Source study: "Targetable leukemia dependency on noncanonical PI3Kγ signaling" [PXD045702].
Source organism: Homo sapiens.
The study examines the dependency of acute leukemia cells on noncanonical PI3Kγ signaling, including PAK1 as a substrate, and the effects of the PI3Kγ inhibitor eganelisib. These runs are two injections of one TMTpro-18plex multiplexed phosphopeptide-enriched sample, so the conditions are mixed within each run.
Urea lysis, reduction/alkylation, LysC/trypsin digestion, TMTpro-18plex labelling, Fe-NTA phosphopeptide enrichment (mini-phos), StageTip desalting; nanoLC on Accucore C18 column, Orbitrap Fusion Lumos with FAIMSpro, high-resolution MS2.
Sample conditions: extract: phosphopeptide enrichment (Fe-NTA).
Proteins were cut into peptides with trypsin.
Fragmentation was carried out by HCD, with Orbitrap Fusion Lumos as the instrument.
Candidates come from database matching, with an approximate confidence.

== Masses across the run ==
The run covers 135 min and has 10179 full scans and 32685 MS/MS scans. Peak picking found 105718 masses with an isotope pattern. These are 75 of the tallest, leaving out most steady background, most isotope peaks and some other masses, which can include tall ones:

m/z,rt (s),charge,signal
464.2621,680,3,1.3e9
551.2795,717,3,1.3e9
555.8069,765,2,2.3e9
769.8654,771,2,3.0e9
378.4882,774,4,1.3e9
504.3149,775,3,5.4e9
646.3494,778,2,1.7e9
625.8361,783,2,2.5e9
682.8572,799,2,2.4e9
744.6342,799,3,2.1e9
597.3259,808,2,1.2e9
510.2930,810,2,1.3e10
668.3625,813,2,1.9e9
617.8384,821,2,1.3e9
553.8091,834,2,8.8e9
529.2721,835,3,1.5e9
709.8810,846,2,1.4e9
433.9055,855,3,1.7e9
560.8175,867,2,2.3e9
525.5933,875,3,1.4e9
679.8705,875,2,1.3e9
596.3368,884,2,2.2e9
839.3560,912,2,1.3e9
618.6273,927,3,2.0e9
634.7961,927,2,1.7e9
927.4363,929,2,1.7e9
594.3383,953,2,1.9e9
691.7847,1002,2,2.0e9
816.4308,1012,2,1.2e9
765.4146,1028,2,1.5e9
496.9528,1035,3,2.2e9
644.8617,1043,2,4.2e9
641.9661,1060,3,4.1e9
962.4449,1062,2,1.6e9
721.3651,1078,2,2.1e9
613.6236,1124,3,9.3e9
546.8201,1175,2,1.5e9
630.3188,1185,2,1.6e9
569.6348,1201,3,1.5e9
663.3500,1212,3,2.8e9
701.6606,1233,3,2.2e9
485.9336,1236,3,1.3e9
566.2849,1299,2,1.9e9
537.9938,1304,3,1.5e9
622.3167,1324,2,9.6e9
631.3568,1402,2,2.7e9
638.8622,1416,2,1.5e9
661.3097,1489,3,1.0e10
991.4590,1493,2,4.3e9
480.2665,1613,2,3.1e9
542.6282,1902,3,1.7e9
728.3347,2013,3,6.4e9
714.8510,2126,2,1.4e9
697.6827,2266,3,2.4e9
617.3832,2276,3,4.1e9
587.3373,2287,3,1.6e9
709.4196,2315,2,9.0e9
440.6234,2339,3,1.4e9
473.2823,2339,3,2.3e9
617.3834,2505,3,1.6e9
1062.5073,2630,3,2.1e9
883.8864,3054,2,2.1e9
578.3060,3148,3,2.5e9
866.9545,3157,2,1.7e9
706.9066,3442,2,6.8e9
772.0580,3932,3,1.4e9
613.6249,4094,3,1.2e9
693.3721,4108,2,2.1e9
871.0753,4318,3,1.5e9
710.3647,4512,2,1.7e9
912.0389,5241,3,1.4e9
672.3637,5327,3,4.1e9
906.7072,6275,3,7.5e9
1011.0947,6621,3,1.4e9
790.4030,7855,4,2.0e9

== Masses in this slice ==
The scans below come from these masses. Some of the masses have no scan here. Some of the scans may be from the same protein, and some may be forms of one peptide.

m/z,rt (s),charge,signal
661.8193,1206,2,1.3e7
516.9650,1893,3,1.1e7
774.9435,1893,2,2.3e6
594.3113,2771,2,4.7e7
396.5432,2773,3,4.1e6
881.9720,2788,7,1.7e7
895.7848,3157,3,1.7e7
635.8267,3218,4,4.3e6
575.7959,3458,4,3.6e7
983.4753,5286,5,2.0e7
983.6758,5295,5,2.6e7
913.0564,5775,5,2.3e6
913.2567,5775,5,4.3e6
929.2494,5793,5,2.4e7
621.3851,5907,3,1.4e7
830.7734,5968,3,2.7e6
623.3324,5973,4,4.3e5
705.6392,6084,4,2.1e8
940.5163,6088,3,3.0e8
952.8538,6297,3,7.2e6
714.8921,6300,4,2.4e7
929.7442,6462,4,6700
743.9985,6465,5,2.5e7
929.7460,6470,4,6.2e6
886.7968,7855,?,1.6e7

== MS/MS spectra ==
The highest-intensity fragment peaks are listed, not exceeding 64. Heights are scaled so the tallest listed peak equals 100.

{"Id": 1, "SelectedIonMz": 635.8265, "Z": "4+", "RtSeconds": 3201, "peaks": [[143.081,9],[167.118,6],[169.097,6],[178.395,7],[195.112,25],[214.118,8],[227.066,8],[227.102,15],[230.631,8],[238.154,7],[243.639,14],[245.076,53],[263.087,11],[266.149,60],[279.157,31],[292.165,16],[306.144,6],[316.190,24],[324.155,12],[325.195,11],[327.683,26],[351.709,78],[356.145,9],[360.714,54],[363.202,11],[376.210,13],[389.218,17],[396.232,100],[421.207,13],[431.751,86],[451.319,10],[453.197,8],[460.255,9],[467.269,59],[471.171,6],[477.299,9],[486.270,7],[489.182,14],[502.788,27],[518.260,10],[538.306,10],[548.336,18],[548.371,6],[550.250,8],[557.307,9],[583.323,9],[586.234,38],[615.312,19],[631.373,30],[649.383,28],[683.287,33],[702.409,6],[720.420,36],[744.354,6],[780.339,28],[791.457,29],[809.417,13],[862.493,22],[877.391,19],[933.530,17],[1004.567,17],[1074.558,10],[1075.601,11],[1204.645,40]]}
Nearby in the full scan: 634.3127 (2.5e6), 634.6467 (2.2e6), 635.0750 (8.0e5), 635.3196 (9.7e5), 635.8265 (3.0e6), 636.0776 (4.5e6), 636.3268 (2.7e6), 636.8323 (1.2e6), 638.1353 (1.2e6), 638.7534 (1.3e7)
Assignments:
internal PPA: 266.149
y2-H2O: 245.076
b11: 1204.645
y5: 586.234
b5: 720.420
y6: 683.287
b4-H2O: 631.373
b6: 791.457
b4: 649.383
y7: 780.339
b7: 862.493
internal PPPPPE: 615.312
y8: 877.391
b3: 548.336
internal PPPP: 389.218
b8: 933.530
b9: 1004.567
internal PPP: 292.165
y4: 489.182
internal PPPE: 421.207
internal EPP: 324.155
y2: 263.087
b10: 1075.601
internal PPAP: 363.202
internal PPPPE: 518.260
internal PPPPPP: 583.323
internal PPAPP: 460.255
internal PPAPPP: 557.307
b2: 477.299
internal PEE: 356.145
internal AAA: 214.118
internal PPPEE: 550.250
internal PPEE: 453.197
internal PPPPP: 486.270
internal EPP-H2O: 306.144
y4-H2O: 471.171
b5-H2O: 702.409
Candidates, best first:
1. [TMTpro]-TAATAAAAAAEPPAPPPPPPPEED - 99%

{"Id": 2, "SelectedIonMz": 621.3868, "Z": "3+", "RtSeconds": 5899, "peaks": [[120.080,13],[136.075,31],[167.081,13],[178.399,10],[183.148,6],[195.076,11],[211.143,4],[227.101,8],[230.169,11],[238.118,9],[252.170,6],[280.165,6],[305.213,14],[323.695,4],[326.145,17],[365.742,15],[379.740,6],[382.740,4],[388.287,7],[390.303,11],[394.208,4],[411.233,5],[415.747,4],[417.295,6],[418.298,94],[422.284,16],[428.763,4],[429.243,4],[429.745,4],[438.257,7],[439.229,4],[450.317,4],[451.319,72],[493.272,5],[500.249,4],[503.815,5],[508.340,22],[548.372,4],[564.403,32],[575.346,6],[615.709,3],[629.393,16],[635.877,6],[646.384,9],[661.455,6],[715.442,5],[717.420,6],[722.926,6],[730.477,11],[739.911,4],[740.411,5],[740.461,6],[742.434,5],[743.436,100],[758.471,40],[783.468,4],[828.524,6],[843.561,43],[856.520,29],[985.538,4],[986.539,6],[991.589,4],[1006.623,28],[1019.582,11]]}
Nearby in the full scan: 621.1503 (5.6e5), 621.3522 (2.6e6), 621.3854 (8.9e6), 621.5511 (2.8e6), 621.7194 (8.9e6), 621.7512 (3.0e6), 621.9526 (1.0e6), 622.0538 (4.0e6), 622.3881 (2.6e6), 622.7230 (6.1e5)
Assignments:
b5: 743.436
b1: 418.298
y1: 451.319
y5: 843.561
y2: 564.403
imm Y: 136.075
b6: 856.520
y6: 1006.623
internal PGGN: 326.145
y5^2: 422.284
b4: 629.393
y4^2: 365.742
cleaved tag: 305.213
internal S[Dehydrated]P: 167.081
a1: 390.303
b7: 1019.582
y4: 730.477
y11^2: 722.926
a6: 828.524
y3: 661.455
internal PL-CO: 183.148
internal IS[Dehydrated]P: 280.165
a5: 715.442
y6^2: 503.815
internal PGGNI: 439.229
internal PL: 211.143
a7: 991.589
precursor-NH3^3: 615.709
Candidates, best first:
1. [TMTpro]-IPGGNIYIS[Dehydrated]PLK[TMTpro] - 90%

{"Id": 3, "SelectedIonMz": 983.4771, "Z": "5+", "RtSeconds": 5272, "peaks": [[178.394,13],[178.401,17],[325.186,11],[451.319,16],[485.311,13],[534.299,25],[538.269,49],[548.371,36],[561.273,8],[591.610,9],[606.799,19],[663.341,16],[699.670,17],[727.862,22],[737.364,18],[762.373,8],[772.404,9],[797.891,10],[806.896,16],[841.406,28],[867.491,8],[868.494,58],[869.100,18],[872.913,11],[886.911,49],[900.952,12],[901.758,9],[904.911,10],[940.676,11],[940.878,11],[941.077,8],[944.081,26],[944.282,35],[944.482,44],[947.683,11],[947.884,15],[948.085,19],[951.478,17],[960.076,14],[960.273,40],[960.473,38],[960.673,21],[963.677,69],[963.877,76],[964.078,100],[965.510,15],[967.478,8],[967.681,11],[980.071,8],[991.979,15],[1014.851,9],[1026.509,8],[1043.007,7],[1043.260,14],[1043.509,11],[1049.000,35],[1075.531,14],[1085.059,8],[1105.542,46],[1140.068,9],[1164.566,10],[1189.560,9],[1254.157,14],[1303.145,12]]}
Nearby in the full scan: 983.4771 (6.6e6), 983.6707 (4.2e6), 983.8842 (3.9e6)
Assignments:
precursor-H3PO4^5 iso2: 964.078
precursor-H3PO4^5 iso1: 963.877
precursor-H3PO4^5: 963.677
b13^2: 886.911
b7^2: 538.269
b17^2: 1105.542
y2: 548.371
b16^2: 1049.000
y6^2: 534.299
b10^2: 727.862
b8^2: 606.799
b17^3: 737.364
b16^3: 699.670
y14-H3PO4^2: 951.478
b9^2: 663.341
y1: 451.319
b12^2: 806.896
b15^2: 991.979
b7: 1075.531
y6-H3PO4^2: 485.311
y20-H3PO4^2: 1303.145
y13-H3PO4^2: 900.952
internal PLN: 325.186
b12-H2O^2: 797.891
b13^3: 591.610
y10-H3PO4^2: 772.404
y20^3: 901.758
b11-H2O^2: 762.373
Candidates, best first:
1. [TMTpro]-DREGPTDHLESAC[Carbamidomethyl]PLNLPLQNNHTAADMYLS[Phospho]PVRS[Phospho]PK[TMTpro] isolated at M+1 - 85%
2. [TMTpro]-DREGPTDHLESAC[Carbamidomethyl]PLNLPLQNNHTAADMY[Phospho]LSPVRS[Phospho]PK[TMTpro] isolated at M+1 - 5%
The doubt is over which residue is modified.

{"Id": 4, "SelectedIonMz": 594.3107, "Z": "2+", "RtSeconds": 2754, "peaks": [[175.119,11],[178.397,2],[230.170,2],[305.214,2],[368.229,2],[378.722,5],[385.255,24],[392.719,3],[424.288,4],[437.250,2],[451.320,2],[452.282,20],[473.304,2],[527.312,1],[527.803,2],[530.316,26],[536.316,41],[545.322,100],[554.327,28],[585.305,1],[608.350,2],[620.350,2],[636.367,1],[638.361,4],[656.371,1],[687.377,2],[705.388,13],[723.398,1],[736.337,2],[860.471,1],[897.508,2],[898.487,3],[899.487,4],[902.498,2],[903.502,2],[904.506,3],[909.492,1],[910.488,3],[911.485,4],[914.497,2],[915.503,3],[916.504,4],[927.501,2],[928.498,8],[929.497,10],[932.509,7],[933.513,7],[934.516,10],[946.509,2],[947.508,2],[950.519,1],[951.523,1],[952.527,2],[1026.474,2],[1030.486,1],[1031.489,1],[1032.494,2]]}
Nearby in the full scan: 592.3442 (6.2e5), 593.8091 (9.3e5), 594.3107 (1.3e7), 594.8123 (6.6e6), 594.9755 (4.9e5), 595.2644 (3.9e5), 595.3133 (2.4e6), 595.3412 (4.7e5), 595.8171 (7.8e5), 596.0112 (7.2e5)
Assignments:
precursor-H3PO4^2: 545.322
y3: 385.255
b1: 452.282
b4-H3PO4: 705.388
y1: 175.119
y6-H3PO4: 638.361
a1: 424.288
cleaved tag: 305.214
y6: 736.337
y3-NH3: 368.229
precursor-H2O^2: 585.305
b3: 636.367
Candidates, best first:
1. [TMTpro]-FPSS[Phospho]PLR - 95%

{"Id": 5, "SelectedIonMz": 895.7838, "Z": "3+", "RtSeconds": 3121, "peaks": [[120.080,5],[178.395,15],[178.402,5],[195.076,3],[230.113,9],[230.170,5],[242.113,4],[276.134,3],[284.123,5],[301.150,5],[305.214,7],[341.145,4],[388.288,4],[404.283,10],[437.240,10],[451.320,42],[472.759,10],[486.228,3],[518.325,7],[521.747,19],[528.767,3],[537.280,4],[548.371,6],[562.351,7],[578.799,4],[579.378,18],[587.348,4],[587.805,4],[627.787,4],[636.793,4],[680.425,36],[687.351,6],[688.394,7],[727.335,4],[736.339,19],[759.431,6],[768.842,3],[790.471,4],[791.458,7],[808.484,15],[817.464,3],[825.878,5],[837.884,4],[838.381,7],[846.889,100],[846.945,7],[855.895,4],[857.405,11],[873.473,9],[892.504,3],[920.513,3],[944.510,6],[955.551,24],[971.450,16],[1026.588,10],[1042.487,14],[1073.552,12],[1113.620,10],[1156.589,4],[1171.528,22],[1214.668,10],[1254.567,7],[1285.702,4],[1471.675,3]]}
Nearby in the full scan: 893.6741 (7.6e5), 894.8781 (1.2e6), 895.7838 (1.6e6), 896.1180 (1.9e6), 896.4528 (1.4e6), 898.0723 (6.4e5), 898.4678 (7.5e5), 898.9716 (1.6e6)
Assignments:
y1: 451.320
y3: 680.425
y5: 955.551
b8: 1171.528
y2: 579.378
b6: 971.450
y4: 808.484
b7: 1042.487
b8-H3PO4: 1073.552
b5: 857.405
y7: 1113.620
y8: 1214.668
b1: 404.283
y6: 1026.588
b6-H3PO4: 873.473
internal TQ: 230.113
y4-NH3: 791.458
b9-H2O: 1254.567
b4-H3PO4: 688.394
b2: 518.325
cleaved tag: 305.214
y2-NH3: 562.351
b5-H3PO4: 759.431
b7-H3PO4: 944.510
imm F: 120.080
internal TQA: 301.150
y9: 1285.702
b3-H3PO4: 587.348
y4-H2O: 790.471
b11: 1471.675
internal FQ: 276.134
Candidates, best first:
1. [TMTpro]-VNS[Phospho]TANAETQATSAFQTQK[TMTpro] - 75%
2. [TMTpro]-VNST[Phospho]ANAETQATSAFQTQK[TMTpro] - 25%
The doubt is over which residue is modified.

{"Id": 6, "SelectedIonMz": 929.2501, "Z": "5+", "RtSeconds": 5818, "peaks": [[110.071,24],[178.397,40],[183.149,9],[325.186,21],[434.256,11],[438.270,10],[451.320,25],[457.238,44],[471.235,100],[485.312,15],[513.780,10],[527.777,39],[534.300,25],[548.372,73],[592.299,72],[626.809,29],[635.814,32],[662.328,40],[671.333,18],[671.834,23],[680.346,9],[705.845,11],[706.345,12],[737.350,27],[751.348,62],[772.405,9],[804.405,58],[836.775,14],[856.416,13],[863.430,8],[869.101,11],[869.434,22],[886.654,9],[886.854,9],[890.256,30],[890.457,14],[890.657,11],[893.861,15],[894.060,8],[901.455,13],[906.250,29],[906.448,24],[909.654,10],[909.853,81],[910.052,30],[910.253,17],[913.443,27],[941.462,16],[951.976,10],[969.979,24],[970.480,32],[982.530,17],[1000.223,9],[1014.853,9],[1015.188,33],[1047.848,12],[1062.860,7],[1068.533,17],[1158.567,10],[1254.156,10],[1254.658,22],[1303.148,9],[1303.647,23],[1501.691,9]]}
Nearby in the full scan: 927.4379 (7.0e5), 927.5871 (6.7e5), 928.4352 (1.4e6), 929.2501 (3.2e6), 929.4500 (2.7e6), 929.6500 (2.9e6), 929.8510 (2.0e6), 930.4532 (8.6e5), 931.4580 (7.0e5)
Assignments:
b6^2: 471.235
y2: 548.372
b8^2: 592.299
b11^2: 751.348
b5: 804.405
b10-H2O^2: 662.328
b7^2: 527.777
b9^2: 635.814
b15^2 iso1: 970.480
b9-H2O^2: 626.809
b14^2: 913.443
y1: 451.320
y6^2: 534.300
imm H: 110.071
b15^2: 969.979
b10^2 iso1: 671.834
y20-H3PO4^2 iso1: 1303.647
internal PLN: 325.186
b10^2: 671.333
b6: 941.462
y6-H3PO4^2: 485.312
b13^2: 856.416
b1: 434.256
internal PLNL: 438.270
y20-H3PO4^2: 1303.148
b11: 1501.691
y10-H3PO4^2: 772.405
Candidates, best first:
1. [TMTpro]-EGPTDHLESAC[Carbamidomethyl]PLNLPLQNNHTAADMYLS[Phospho]PVRS[Phospho]PK[TMTpro] isolated at M+1 - 80%
2. [TMTpro]-EGPTDHLESAC[Carbamidomethyl]PLNLPLQNNHTAADMY[Phospho]LSPVRS[Phospho]PK[TMTpro] isolated at M+1 - 10%
The doubt is over which residue is modified.

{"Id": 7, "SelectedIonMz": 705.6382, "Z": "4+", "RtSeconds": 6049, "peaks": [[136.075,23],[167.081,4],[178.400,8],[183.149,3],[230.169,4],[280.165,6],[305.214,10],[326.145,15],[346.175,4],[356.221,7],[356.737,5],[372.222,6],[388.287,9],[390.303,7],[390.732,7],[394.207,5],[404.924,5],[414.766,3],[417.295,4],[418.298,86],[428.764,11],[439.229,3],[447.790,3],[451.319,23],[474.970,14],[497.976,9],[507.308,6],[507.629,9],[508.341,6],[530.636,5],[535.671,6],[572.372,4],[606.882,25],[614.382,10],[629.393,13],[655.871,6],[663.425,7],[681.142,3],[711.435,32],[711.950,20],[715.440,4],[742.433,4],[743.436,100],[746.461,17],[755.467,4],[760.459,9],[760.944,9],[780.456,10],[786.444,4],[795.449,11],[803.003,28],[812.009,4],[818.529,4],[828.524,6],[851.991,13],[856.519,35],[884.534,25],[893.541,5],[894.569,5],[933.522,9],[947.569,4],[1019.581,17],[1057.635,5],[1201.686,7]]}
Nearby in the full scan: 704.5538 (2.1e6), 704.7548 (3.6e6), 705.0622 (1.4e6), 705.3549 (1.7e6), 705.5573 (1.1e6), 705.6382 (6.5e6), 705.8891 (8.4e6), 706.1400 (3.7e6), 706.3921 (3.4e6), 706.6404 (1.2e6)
Relative to scan 2, this peptide measures about 957.39 Da heavier. The peaks in common include scan 2's b1, b4, b5, b6, b7 and y1.
Assignments:
b5: 743.436
b1: 418.298
b6: 856.519
y3: 711.435
y5-H3PO4^2: 606.882
imm Y: 136.075
y1: 451.319
y7-H3PO4^2: 711.950
b7: 1019.581
internal PGGN: 326.145
b4: 629.393
y9-H3PO4^2: 851.991
y8-H3PO4^2: 795.449
y4-H3PO4: 780.456
y2: 614.382
cleaved tag: 305.214
y7^3: 507.629
y10-H3PO4^2: 933.522
y7^2: 760.944
a1: 390.303
b9-H3PO4: 1201.686
y6-H3PO4^2: 663.425
y3^2: 356.221
y4-H3PO4^2: 390.732
a6: 828.524
y5^2: 655.871
a5: 715.440
b3: 572.372
precursor-H3PO4^4: 681.142
internal PGGNI: 439.229
Candidates, best first:
1. [TMTpro]-IPGGNIYIS[Phospho]PLK[TMTpro]S[Phospho]PYK[TMTpro] - 99%

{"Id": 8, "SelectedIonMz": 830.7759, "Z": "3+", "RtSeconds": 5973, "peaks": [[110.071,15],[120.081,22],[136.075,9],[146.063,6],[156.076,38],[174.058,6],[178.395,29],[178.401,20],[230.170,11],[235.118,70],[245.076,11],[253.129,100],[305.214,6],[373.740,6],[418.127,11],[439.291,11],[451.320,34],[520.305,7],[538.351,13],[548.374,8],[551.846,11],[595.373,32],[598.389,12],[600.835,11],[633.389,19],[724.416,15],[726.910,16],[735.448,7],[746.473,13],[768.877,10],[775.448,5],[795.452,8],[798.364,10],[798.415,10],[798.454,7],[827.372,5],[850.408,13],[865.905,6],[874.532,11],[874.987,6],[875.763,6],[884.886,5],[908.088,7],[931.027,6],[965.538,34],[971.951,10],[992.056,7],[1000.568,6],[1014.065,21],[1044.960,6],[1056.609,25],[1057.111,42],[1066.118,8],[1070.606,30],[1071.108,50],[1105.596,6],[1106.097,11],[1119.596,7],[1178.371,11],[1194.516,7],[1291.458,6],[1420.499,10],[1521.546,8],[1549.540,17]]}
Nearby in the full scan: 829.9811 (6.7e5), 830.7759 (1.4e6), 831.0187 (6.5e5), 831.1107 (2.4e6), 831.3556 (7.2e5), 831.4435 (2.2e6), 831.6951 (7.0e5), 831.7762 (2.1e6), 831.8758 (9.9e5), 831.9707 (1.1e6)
Assignments:
y2: 253.129
y2-H2O: 235.118
b17-H3PO4^2 iso1: 1071.108
y1: 156.076
b15-H3PO4^2: 965.538
b17-H3PO4^2: 1070.606
b16-H3PO4^2: 1014.065
b3: 633.389
b10^2: 726.910
imm H: 110.071
b4: 746.473
b5: 874.532
imm Y: 136.075
b2: 520.305
b17^2: 1119.596
cleaved tag: 305.214
b14^2: 931.027
Candidates, best first:
1. [TMTpro]-TNILQYASTRPPTLS[Phospho]PIPH - 95%

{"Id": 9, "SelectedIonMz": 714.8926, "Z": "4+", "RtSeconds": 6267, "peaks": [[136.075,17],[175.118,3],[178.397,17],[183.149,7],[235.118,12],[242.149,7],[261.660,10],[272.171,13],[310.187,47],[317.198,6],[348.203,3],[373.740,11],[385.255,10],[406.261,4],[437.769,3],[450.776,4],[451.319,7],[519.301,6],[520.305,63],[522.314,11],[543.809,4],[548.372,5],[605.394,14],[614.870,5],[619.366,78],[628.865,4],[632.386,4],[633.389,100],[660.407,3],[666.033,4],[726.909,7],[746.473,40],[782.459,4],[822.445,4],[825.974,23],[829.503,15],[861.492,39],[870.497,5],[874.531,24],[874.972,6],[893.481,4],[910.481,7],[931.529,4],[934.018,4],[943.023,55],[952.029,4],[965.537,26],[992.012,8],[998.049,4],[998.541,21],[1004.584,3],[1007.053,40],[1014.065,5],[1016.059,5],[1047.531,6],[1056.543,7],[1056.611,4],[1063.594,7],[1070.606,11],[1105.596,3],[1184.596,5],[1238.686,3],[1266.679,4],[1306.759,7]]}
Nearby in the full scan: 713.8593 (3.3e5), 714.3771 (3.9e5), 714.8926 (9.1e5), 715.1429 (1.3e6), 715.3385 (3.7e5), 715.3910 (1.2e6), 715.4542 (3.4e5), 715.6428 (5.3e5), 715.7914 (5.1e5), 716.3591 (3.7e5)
Against scan 8, the neutral mass is about 366.24 Da heavier. Recurring here: that scan's b2, b3, b4, b5 and b10^2. Moved by the same mass: that scan's y1 to 522.314 (y4 here), y2 to 619.366 (y5 here).
Assignments:
b3: 633.389
y5: 619.366
b2: 520.305
y17-H3PO4^2: 943.023
y5^2: 310.187
y18-H3PO4^2: 1007.053
b4: 746.473
y16-H3PO4^2: 861.492
b15-H3PO4^2: 965.537
b5: 874.531
y15-H3PO4^2: 825.974
imm Y: 136.075
y7: 829.503
a3: 605.394
y2: 272.171
internal PH: 235.118
y4: 522.314
b17-H3PO4^2: 1070.606
y4^2: 261.660
y3: 385.255
y17^2: 992.012
internal LQ: 242.149
y12-H3PO4: 1306.759
b10^2: 726.909
y19-H3PO4^2: 1063.594
y16^2: 910.481
y18-NH3^2: 1047.531
b16-H3PO4^2: 1014.065
b1: 406.261
y14-H2O^2: 822.445
y14-H3PO4^2: 782.459
internal IPH: 348.203
y1: 175.118
Candidates, best first:
1. [TMTpro]-TNILQYASTRPPTLS[Phospho]PIPHIPR - 90%
2. [TMTpro]-TNILQYASTRPPT[Phospho]LSPIPHIPR - 5%
The doubt is over which residue is modified.

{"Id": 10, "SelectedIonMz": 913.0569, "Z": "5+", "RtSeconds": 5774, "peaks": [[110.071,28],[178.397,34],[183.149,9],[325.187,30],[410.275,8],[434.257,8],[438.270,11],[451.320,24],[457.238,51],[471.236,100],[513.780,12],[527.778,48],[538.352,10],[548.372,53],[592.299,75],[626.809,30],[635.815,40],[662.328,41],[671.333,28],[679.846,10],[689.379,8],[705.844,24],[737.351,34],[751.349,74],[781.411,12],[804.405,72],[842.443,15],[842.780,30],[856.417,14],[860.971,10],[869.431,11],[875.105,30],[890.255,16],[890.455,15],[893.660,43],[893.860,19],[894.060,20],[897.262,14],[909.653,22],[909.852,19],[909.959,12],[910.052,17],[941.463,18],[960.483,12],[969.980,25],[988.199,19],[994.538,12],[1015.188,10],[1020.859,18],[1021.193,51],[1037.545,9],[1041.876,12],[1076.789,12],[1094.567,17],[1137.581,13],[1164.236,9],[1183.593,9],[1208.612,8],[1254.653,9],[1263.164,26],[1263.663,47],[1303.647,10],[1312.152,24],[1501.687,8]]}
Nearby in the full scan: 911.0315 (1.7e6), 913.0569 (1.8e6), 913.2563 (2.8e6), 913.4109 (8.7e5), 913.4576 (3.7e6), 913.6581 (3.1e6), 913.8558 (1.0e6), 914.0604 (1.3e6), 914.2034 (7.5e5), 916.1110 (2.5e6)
Assignments:
b6^2: 471.236
b8^2: 592.299
b11^2: 751.349
b5: 804.405
y2: 548.372
y24^3 iso1: 1021.193
b7^2: 527.778
y20-H3PO4^2 iso1: 1263.663
b10-H2O^2: 662.328
b9^2: 635.815
y20^3: 875.105
internal PLN: 325.187
b9-H2O^2: 626.809
imm H: 110.071
b10^2: 671.333
y20-H3PO4^2: 1263.164
b15^2: 969.980
y20^2: 1312.152
y1: 451.320
precursor-NH3^5: 909.653
precursor-NH3^5 iso1: 909.852
b6: 941.463
y24^3: 1020.859
precursor-NH3^5 iso2: 910.052
b13^2: 856.417
y10^2: 781.411
y14^2: 960.483
y13^2: 909.959
internal PLNL: 438.270
y13-H3PO4^2: 860.971
y20-NH3^2: 1303.647
b8: 1183.593
b1: 434.257
b11: 1501.687
b4: 689.379
Candidates, best first:
1. [TMTpro]-EGPTDHLESAC[Carbamidomethyl]PLNLPLQNNHTAADMYLSPVRS[Phospho]PK[TMTpro] - 55%
2. [TMTpro]-EGPTDHLESAC[Carbamidomethyl]PLNLPLQNNHTAADMYLS[Phospho]PVRSPK[TMTpro] - 25%
3. [TMTpro]-EGPTDHLESAC[Carbamidomethyl]PLNLPLQNNHTAADMY[Phospho]LSPVRSPK[TMTpro] - 10%
The doubt is over which residue is modified.

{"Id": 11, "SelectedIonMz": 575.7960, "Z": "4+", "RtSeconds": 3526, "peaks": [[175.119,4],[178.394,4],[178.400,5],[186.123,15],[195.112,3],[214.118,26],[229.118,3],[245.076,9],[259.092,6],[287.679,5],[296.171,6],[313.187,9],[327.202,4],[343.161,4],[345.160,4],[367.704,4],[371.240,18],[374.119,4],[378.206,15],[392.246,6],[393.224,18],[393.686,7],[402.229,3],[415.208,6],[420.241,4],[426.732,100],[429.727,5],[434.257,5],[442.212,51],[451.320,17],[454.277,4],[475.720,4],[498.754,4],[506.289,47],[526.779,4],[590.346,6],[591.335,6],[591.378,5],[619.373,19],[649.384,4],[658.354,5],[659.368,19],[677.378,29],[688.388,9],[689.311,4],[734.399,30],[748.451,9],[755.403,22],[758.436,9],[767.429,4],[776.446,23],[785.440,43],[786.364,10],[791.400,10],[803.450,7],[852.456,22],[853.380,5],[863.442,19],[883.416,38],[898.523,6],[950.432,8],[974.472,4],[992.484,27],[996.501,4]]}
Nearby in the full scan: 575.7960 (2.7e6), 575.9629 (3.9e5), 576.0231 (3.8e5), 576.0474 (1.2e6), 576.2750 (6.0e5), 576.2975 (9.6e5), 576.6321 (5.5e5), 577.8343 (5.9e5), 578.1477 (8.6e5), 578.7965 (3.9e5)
Assignments:
y7^2: 442.212
b2: 506.289
y7-H3PO4: 785.440
y7: 883.416
b4: 734.399
b6: 992.484
internal VN: 214.118
b3: 619.373
b5: 863.442
y3: 371.240
y7-H3PO4^2: 393.224
y3^2: 186.123
y6: 786.364
internal DE: 245.076
internal VNV: 313.187
y6-H3PO4: 688.388
y6^2: 393.686
b1: 392.246
y5-H3PO4^2: 296.171
y5-H3PO4: 591.335
internal EE: 259.092
y8-H3PO4: 898.523
a3: 591.378
y1: 175.119
y5^2: 345.160
y4-H3PO4: 454.277
internal NVI: 327.202
internal DEE: 374.119
y8^2: 498.754
y5: 689.311
y8: 996.501
b6-H2O: 974.472
internal NLD: 343.161
internal LD: 229.118
internal PP: 195.112
Candidates, best first:
1. [TMTpro]-SNLDEEVNVIPPHT[Phospho]PVR - 99%

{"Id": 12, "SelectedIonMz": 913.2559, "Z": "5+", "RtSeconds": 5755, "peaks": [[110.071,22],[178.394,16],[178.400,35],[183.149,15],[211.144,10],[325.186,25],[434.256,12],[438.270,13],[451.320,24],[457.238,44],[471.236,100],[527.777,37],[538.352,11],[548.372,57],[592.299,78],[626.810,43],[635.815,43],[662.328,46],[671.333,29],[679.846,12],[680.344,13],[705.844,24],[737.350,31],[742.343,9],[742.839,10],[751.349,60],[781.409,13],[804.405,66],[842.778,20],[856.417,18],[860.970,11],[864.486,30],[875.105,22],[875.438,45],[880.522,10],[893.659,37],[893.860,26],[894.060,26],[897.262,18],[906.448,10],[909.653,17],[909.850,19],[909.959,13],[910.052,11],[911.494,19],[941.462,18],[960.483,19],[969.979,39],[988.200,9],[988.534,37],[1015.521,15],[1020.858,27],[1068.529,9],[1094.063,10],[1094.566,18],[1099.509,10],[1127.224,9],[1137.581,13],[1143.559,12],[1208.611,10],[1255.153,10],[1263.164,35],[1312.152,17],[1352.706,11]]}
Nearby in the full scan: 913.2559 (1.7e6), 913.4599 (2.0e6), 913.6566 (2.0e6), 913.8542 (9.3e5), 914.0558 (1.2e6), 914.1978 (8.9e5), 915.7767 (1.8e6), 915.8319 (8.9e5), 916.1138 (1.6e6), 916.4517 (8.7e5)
Assignments:
b6^2: 471.236
b8^2: 592.299
b5: 804.405
b11^2: 751.349
y2: 548.372
b10-H2O^2: 662.328
y20^3 iso1: 875.438
b9-H2O^2: 626.810
b9^2: 635.815
b15^2: 969.979
b7^2: 527.777
y20-H3PO4^2: 1263.164
b10^2: 671.333
y24^3: 1020.858
internal PLN: 325.186
y1: 451.320
y20^3: 875.105
imm H: 110.071
precursor-NH3^5 iso1: 909.850
y14^2: 960.483
y14-H3PO4^2: 911.494
y17-H3PO4^2 iso1: 1094.566
b6: 941.462
b13^2: 856.417
precursor-NH3^5: 909.653
y20^2: 1312.152
internal PL-CO: 183.149
y13^2: 909.959
y10^2: 781.409
internal PLNL: 438.270
b1: 434.256
precursor-NH3^5 iso2: 910.052
y13-H3PO4^2: 860.970
internal PL: 211.144
y17-H3PO4^2: 1094.063
b11-H2O^2 iso1: 742.839
b11-H2O^2: 742.343
Candidates, best first:
1. [TMTpro]-EGPTDHLESAC[Carbamidomethyl]PLNLPLQNNHTAADMYLSPVRS[Phospho]PK[TMTpro] isolated at M+1 - 60%
2. [TMTpro]-EGPTDHLESAC[Carbamidomethyl]PLNLPLQNNHTAADMYLS[Phospho]PVRSPK[TMTpro] isolated at M+1 - 25%
3. [TMTpro]-EGPTDHLESAC[Carbamidomethyl]PLNLPLQNNHTAADMY[Phospho]LSPVRSPK[TMTpro] isolated at M+1 - 5%
The doubt is over which residue is modified.

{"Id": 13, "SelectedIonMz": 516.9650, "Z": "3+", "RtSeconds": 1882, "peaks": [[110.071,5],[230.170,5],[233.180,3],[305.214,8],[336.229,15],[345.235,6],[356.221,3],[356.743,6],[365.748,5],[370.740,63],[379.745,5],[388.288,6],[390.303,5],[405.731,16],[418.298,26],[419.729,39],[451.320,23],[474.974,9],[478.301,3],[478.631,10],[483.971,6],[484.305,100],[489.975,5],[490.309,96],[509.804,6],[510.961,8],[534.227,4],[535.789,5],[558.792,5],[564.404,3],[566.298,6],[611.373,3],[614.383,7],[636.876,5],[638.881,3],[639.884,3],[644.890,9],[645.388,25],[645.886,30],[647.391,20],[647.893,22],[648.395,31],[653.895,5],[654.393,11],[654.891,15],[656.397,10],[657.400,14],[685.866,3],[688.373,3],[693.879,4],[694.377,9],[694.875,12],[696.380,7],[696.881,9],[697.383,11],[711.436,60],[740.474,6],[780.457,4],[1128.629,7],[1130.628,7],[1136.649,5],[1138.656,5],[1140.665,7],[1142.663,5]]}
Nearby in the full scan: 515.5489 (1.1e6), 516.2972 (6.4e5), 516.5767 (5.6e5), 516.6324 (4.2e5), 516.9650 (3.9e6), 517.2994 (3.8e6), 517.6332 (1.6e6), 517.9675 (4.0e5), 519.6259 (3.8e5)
Assignments:
precursor-H3PO4^3: 484.305
b4-H3PO4^2: 370.740
y3: 711.436
b4^2: 419.729
b1: 418.298
y1: 451.320
b3^2: 336.229
cleaved tag: 305.214
precursor-H2O^3: 510.961
y2: 614.383
y6^2: 566.298
b4-H3PO4: 740.474
a1: 390.303
y4-H3PO4: 780.457
y3^2: 356.221
Candidates, best first:
1. [TMTpro]-IPRS[Phospho]PYK[TMTpro] - 98%

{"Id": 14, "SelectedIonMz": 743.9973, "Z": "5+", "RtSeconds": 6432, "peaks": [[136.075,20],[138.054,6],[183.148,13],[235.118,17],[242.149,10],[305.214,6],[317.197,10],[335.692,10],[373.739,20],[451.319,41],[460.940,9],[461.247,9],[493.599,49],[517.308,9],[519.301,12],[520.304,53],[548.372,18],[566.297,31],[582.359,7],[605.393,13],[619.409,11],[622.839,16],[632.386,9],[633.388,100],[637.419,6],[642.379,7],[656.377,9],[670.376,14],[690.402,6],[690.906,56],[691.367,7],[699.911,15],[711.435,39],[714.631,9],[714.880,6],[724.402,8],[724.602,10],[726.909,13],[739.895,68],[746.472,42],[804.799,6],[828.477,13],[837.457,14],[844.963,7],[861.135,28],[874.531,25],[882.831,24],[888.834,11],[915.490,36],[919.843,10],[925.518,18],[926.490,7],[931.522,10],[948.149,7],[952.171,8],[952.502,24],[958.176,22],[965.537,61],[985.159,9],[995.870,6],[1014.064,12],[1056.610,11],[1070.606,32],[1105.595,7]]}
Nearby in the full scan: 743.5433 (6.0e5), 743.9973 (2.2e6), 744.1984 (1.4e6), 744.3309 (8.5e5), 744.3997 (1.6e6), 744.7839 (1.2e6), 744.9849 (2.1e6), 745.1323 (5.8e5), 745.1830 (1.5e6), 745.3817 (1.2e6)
Relative to scan 9, the neutral mass is about 859.41 Da heavier. Shared peaks include that scan's b2, b3, b4, b5 and b10^2. Shifted by that mass, divided by the ion's charge: that scan's y4^2 to 691.367 (y8^2 here), y5^2 to 739.895 (y9^2 here).
Assignments:
b3: 633.388
y9^2: 739.895
b15-H3PO4^2: 965.537
y9-H3PO4^2: 690.906
b2: 520.304
y9^3: 493.599
b4: 746.472
y1: 451.319
y3: 711.435
b17-H3PO4^2: 1070.606
y6^2: 566.297
b5: 874.531
imm Y: 136.075
internal PH: 235.118
y7^2: 622.839
b10^2: 726.909
a3: 605.393
b16-H3PO4^2: 1014.064
internal LQ: 242.149
precursor-H3PO4^5 iso1: 724.602
y8^3: 461.247
y6-H3PO4^2: 517.308
precursor-H3PO4^5: 724.402
y8-H3PO4^2: 642.379
y21^3: 948.149
y11^2: 844.963
y8^2: 691.367
cleaved tag: 305.214
Candidates, best first:
1. [TMTpro]-TNILQYASTRPPTLS[Phospho]PIPHIPRS[Phospho]PYK[TMTpro] - 95%

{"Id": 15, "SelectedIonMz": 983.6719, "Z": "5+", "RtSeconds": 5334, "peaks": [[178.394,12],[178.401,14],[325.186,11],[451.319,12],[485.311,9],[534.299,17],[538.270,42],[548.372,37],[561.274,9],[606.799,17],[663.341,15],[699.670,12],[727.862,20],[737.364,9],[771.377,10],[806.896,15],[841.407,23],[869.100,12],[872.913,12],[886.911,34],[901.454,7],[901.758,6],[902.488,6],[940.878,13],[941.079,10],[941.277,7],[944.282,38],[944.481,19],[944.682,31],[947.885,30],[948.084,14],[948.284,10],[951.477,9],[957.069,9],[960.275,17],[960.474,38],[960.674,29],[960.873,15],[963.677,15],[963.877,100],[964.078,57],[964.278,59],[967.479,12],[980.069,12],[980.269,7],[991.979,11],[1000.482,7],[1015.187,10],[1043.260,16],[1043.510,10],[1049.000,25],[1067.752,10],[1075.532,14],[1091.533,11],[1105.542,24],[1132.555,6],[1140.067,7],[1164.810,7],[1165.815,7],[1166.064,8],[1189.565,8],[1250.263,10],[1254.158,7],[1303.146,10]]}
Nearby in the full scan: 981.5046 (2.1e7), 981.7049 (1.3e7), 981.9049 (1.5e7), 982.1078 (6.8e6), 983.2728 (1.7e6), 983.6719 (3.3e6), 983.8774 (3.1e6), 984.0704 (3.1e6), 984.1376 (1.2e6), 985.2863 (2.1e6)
Assignments:
precursor-H3PO4^5 iso1: 963.877
precursor-H3PO4^5 iso3: 964.278
precursor-H3PO4^5 iso2: 964.078
b7^2: 538.270
y2: 548.372
b13^2: 886.911
b16^2: 1049.000
b17^2: 1105.542
b10^2: 727.862
b8^2: 606.799
y6^2: 534.299
b12^2: 806.896
precursor-H3PO4^5: 963.677
b9^2: 663.341
b7: 1075.532
b16^3: 699.670
y1: 451.319
b15^2: 991.979
internal PLN: 325.186
y20-H3PO4^2: 1303.146
b11^2: 771.377
b17^3: 737.364
y6-H3PO4^2: 485.311
y14-H3PO4^2: 951.477
y20^3: 901.758
Candidates, best first:
1. [TMTpro]-DREGPTDHLESAC[Carbamidomethyl]PLNLPLQNNHTAADMYLS[Phospho]PVRS[Phospho]PK[TMTpro] isolated at M+2 - 80%

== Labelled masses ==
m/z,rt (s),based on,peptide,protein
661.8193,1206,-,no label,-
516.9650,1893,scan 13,[TMTpro]-IPRS[Phospho]PYK[TMTpro],RB1
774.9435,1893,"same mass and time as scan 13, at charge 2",[TMTpro]-IPRS[Phospho]PYK[TMTpro],RB1
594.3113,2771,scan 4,[TMTpro]-FPSS[Phospho]PLR,RB1
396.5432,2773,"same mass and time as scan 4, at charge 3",[TMTpro]-FPSS[Phospho]PLR,RB1
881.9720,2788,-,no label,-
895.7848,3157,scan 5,[TMTpro]-VNS[Phospho]TANAETQATSAFQTQK[TMTpro] (site uncertain),RB1
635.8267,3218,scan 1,[TMTpro]-TAATAAAAAAEPPAPPPPPPPEED,RB1
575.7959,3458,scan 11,[TMTpro]-SNLDEEVNVIPPHT[Phospho]PVR,RB1
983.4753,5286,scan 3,[TMTpro]-DREGPTDHLESAC[Carbamidomethyl]PLNLPLQNNHTAADMYLS[Phospho]PVRS[Phospho]PK[TMTpro] isolated at M+1 (site uncertain),RB1
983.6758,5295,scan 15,[TMTpro]-DREGPTDHLESAC[Carbamidomethyl]PLNLPLQNNHTAADMYLS[Phospho]PVRS[Phospho]PK[TMTpro] isolated at M+2 (uncertain),"RB1, if the peptide is right"
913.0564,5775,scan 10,[TMTpro]-EGPTDHLESAC[Carbamidomethyl]PLNLPLQNNHTAADMYLSPVRS[Phospho]PK[TMTpro] (site uncertain),RB1
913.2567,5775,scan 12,[TMTpro]-EGPTDHLESAC[Carbamidomethyl]PLNLPLQNNHTAADMYLSPVRS[Phospho]PK[TMTpro] isolated at M+1 (site uncertain),RB1
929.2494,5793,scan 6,[TMTpro]-EGPTDHLESAC[Carbamidomethyl]PLNLPLQNNHTAADMYLS[Phospho]PVRS[Phospho]PK[TMTpro] isolated at M+1 (site uncertain),RB1
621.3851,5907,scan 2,[TMTpro]-IPGGNIYIS[Dehydrated]PLK[TMTpro],RB1
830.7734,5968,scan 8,[TMTpro]-TNILQYASTRPPTLS[Phospho]PIPH,RB1
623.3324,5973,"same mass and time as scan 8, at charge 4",[TMTpro]-TNILQYASTRPPTLS[Phospho]PIPH,RB1
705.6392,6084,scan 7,[TMTpro]-IPGGNIYIS[Phospho]PLK[TMTpro]S[Phospho]PYK[TMTpro],RB1
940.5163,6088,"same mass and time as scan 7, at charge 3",[TMTpro]-IPGGNIYIS[Phospho]PLK[TMTpro]S[Phospho]PYK[TMTpro],RB1
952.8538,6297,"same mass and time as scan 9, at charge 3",[TMTpro]-TNILQYASTRPPTLS[Phospho]PIPHIPR (site uncertain),RB1
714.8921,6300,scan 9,[TMTpro]-TNILQYASTRPPTLS[Phospho]PIPHIPR (site uncertain),RB1
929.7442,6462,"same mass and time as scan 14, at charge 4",[TMTpro]-TNILQYASTRPPTLS[Phospho]PIPHIPRS[Phospho]PYK[TMTpro],RB1
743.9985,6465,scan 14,[TMTpro]-TNILQYASTRPPTLS[Phospho]PIPHIPRS[Phospho]PYK[TMTpro],RB1
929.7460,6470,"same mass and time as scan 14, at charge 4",[TMTpro]-TNILQYASTRPPTLS[Phospho]PIPHIPRS[Phospho]PYK[TMTpro],RB1
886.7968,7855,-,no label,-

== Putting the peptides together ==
- Scans 1, 2, 3, 4, 5, 6, 7, 8, 9, 10, 11, 12, 13 and 14: 12 peptides of Retinoblastoma-associated protein (RB1, P06400). These scans cover residues 9-32, 360-376, 578-614, 622-640 and 766-814 of its 928 residues. Scan 15 may belong here too.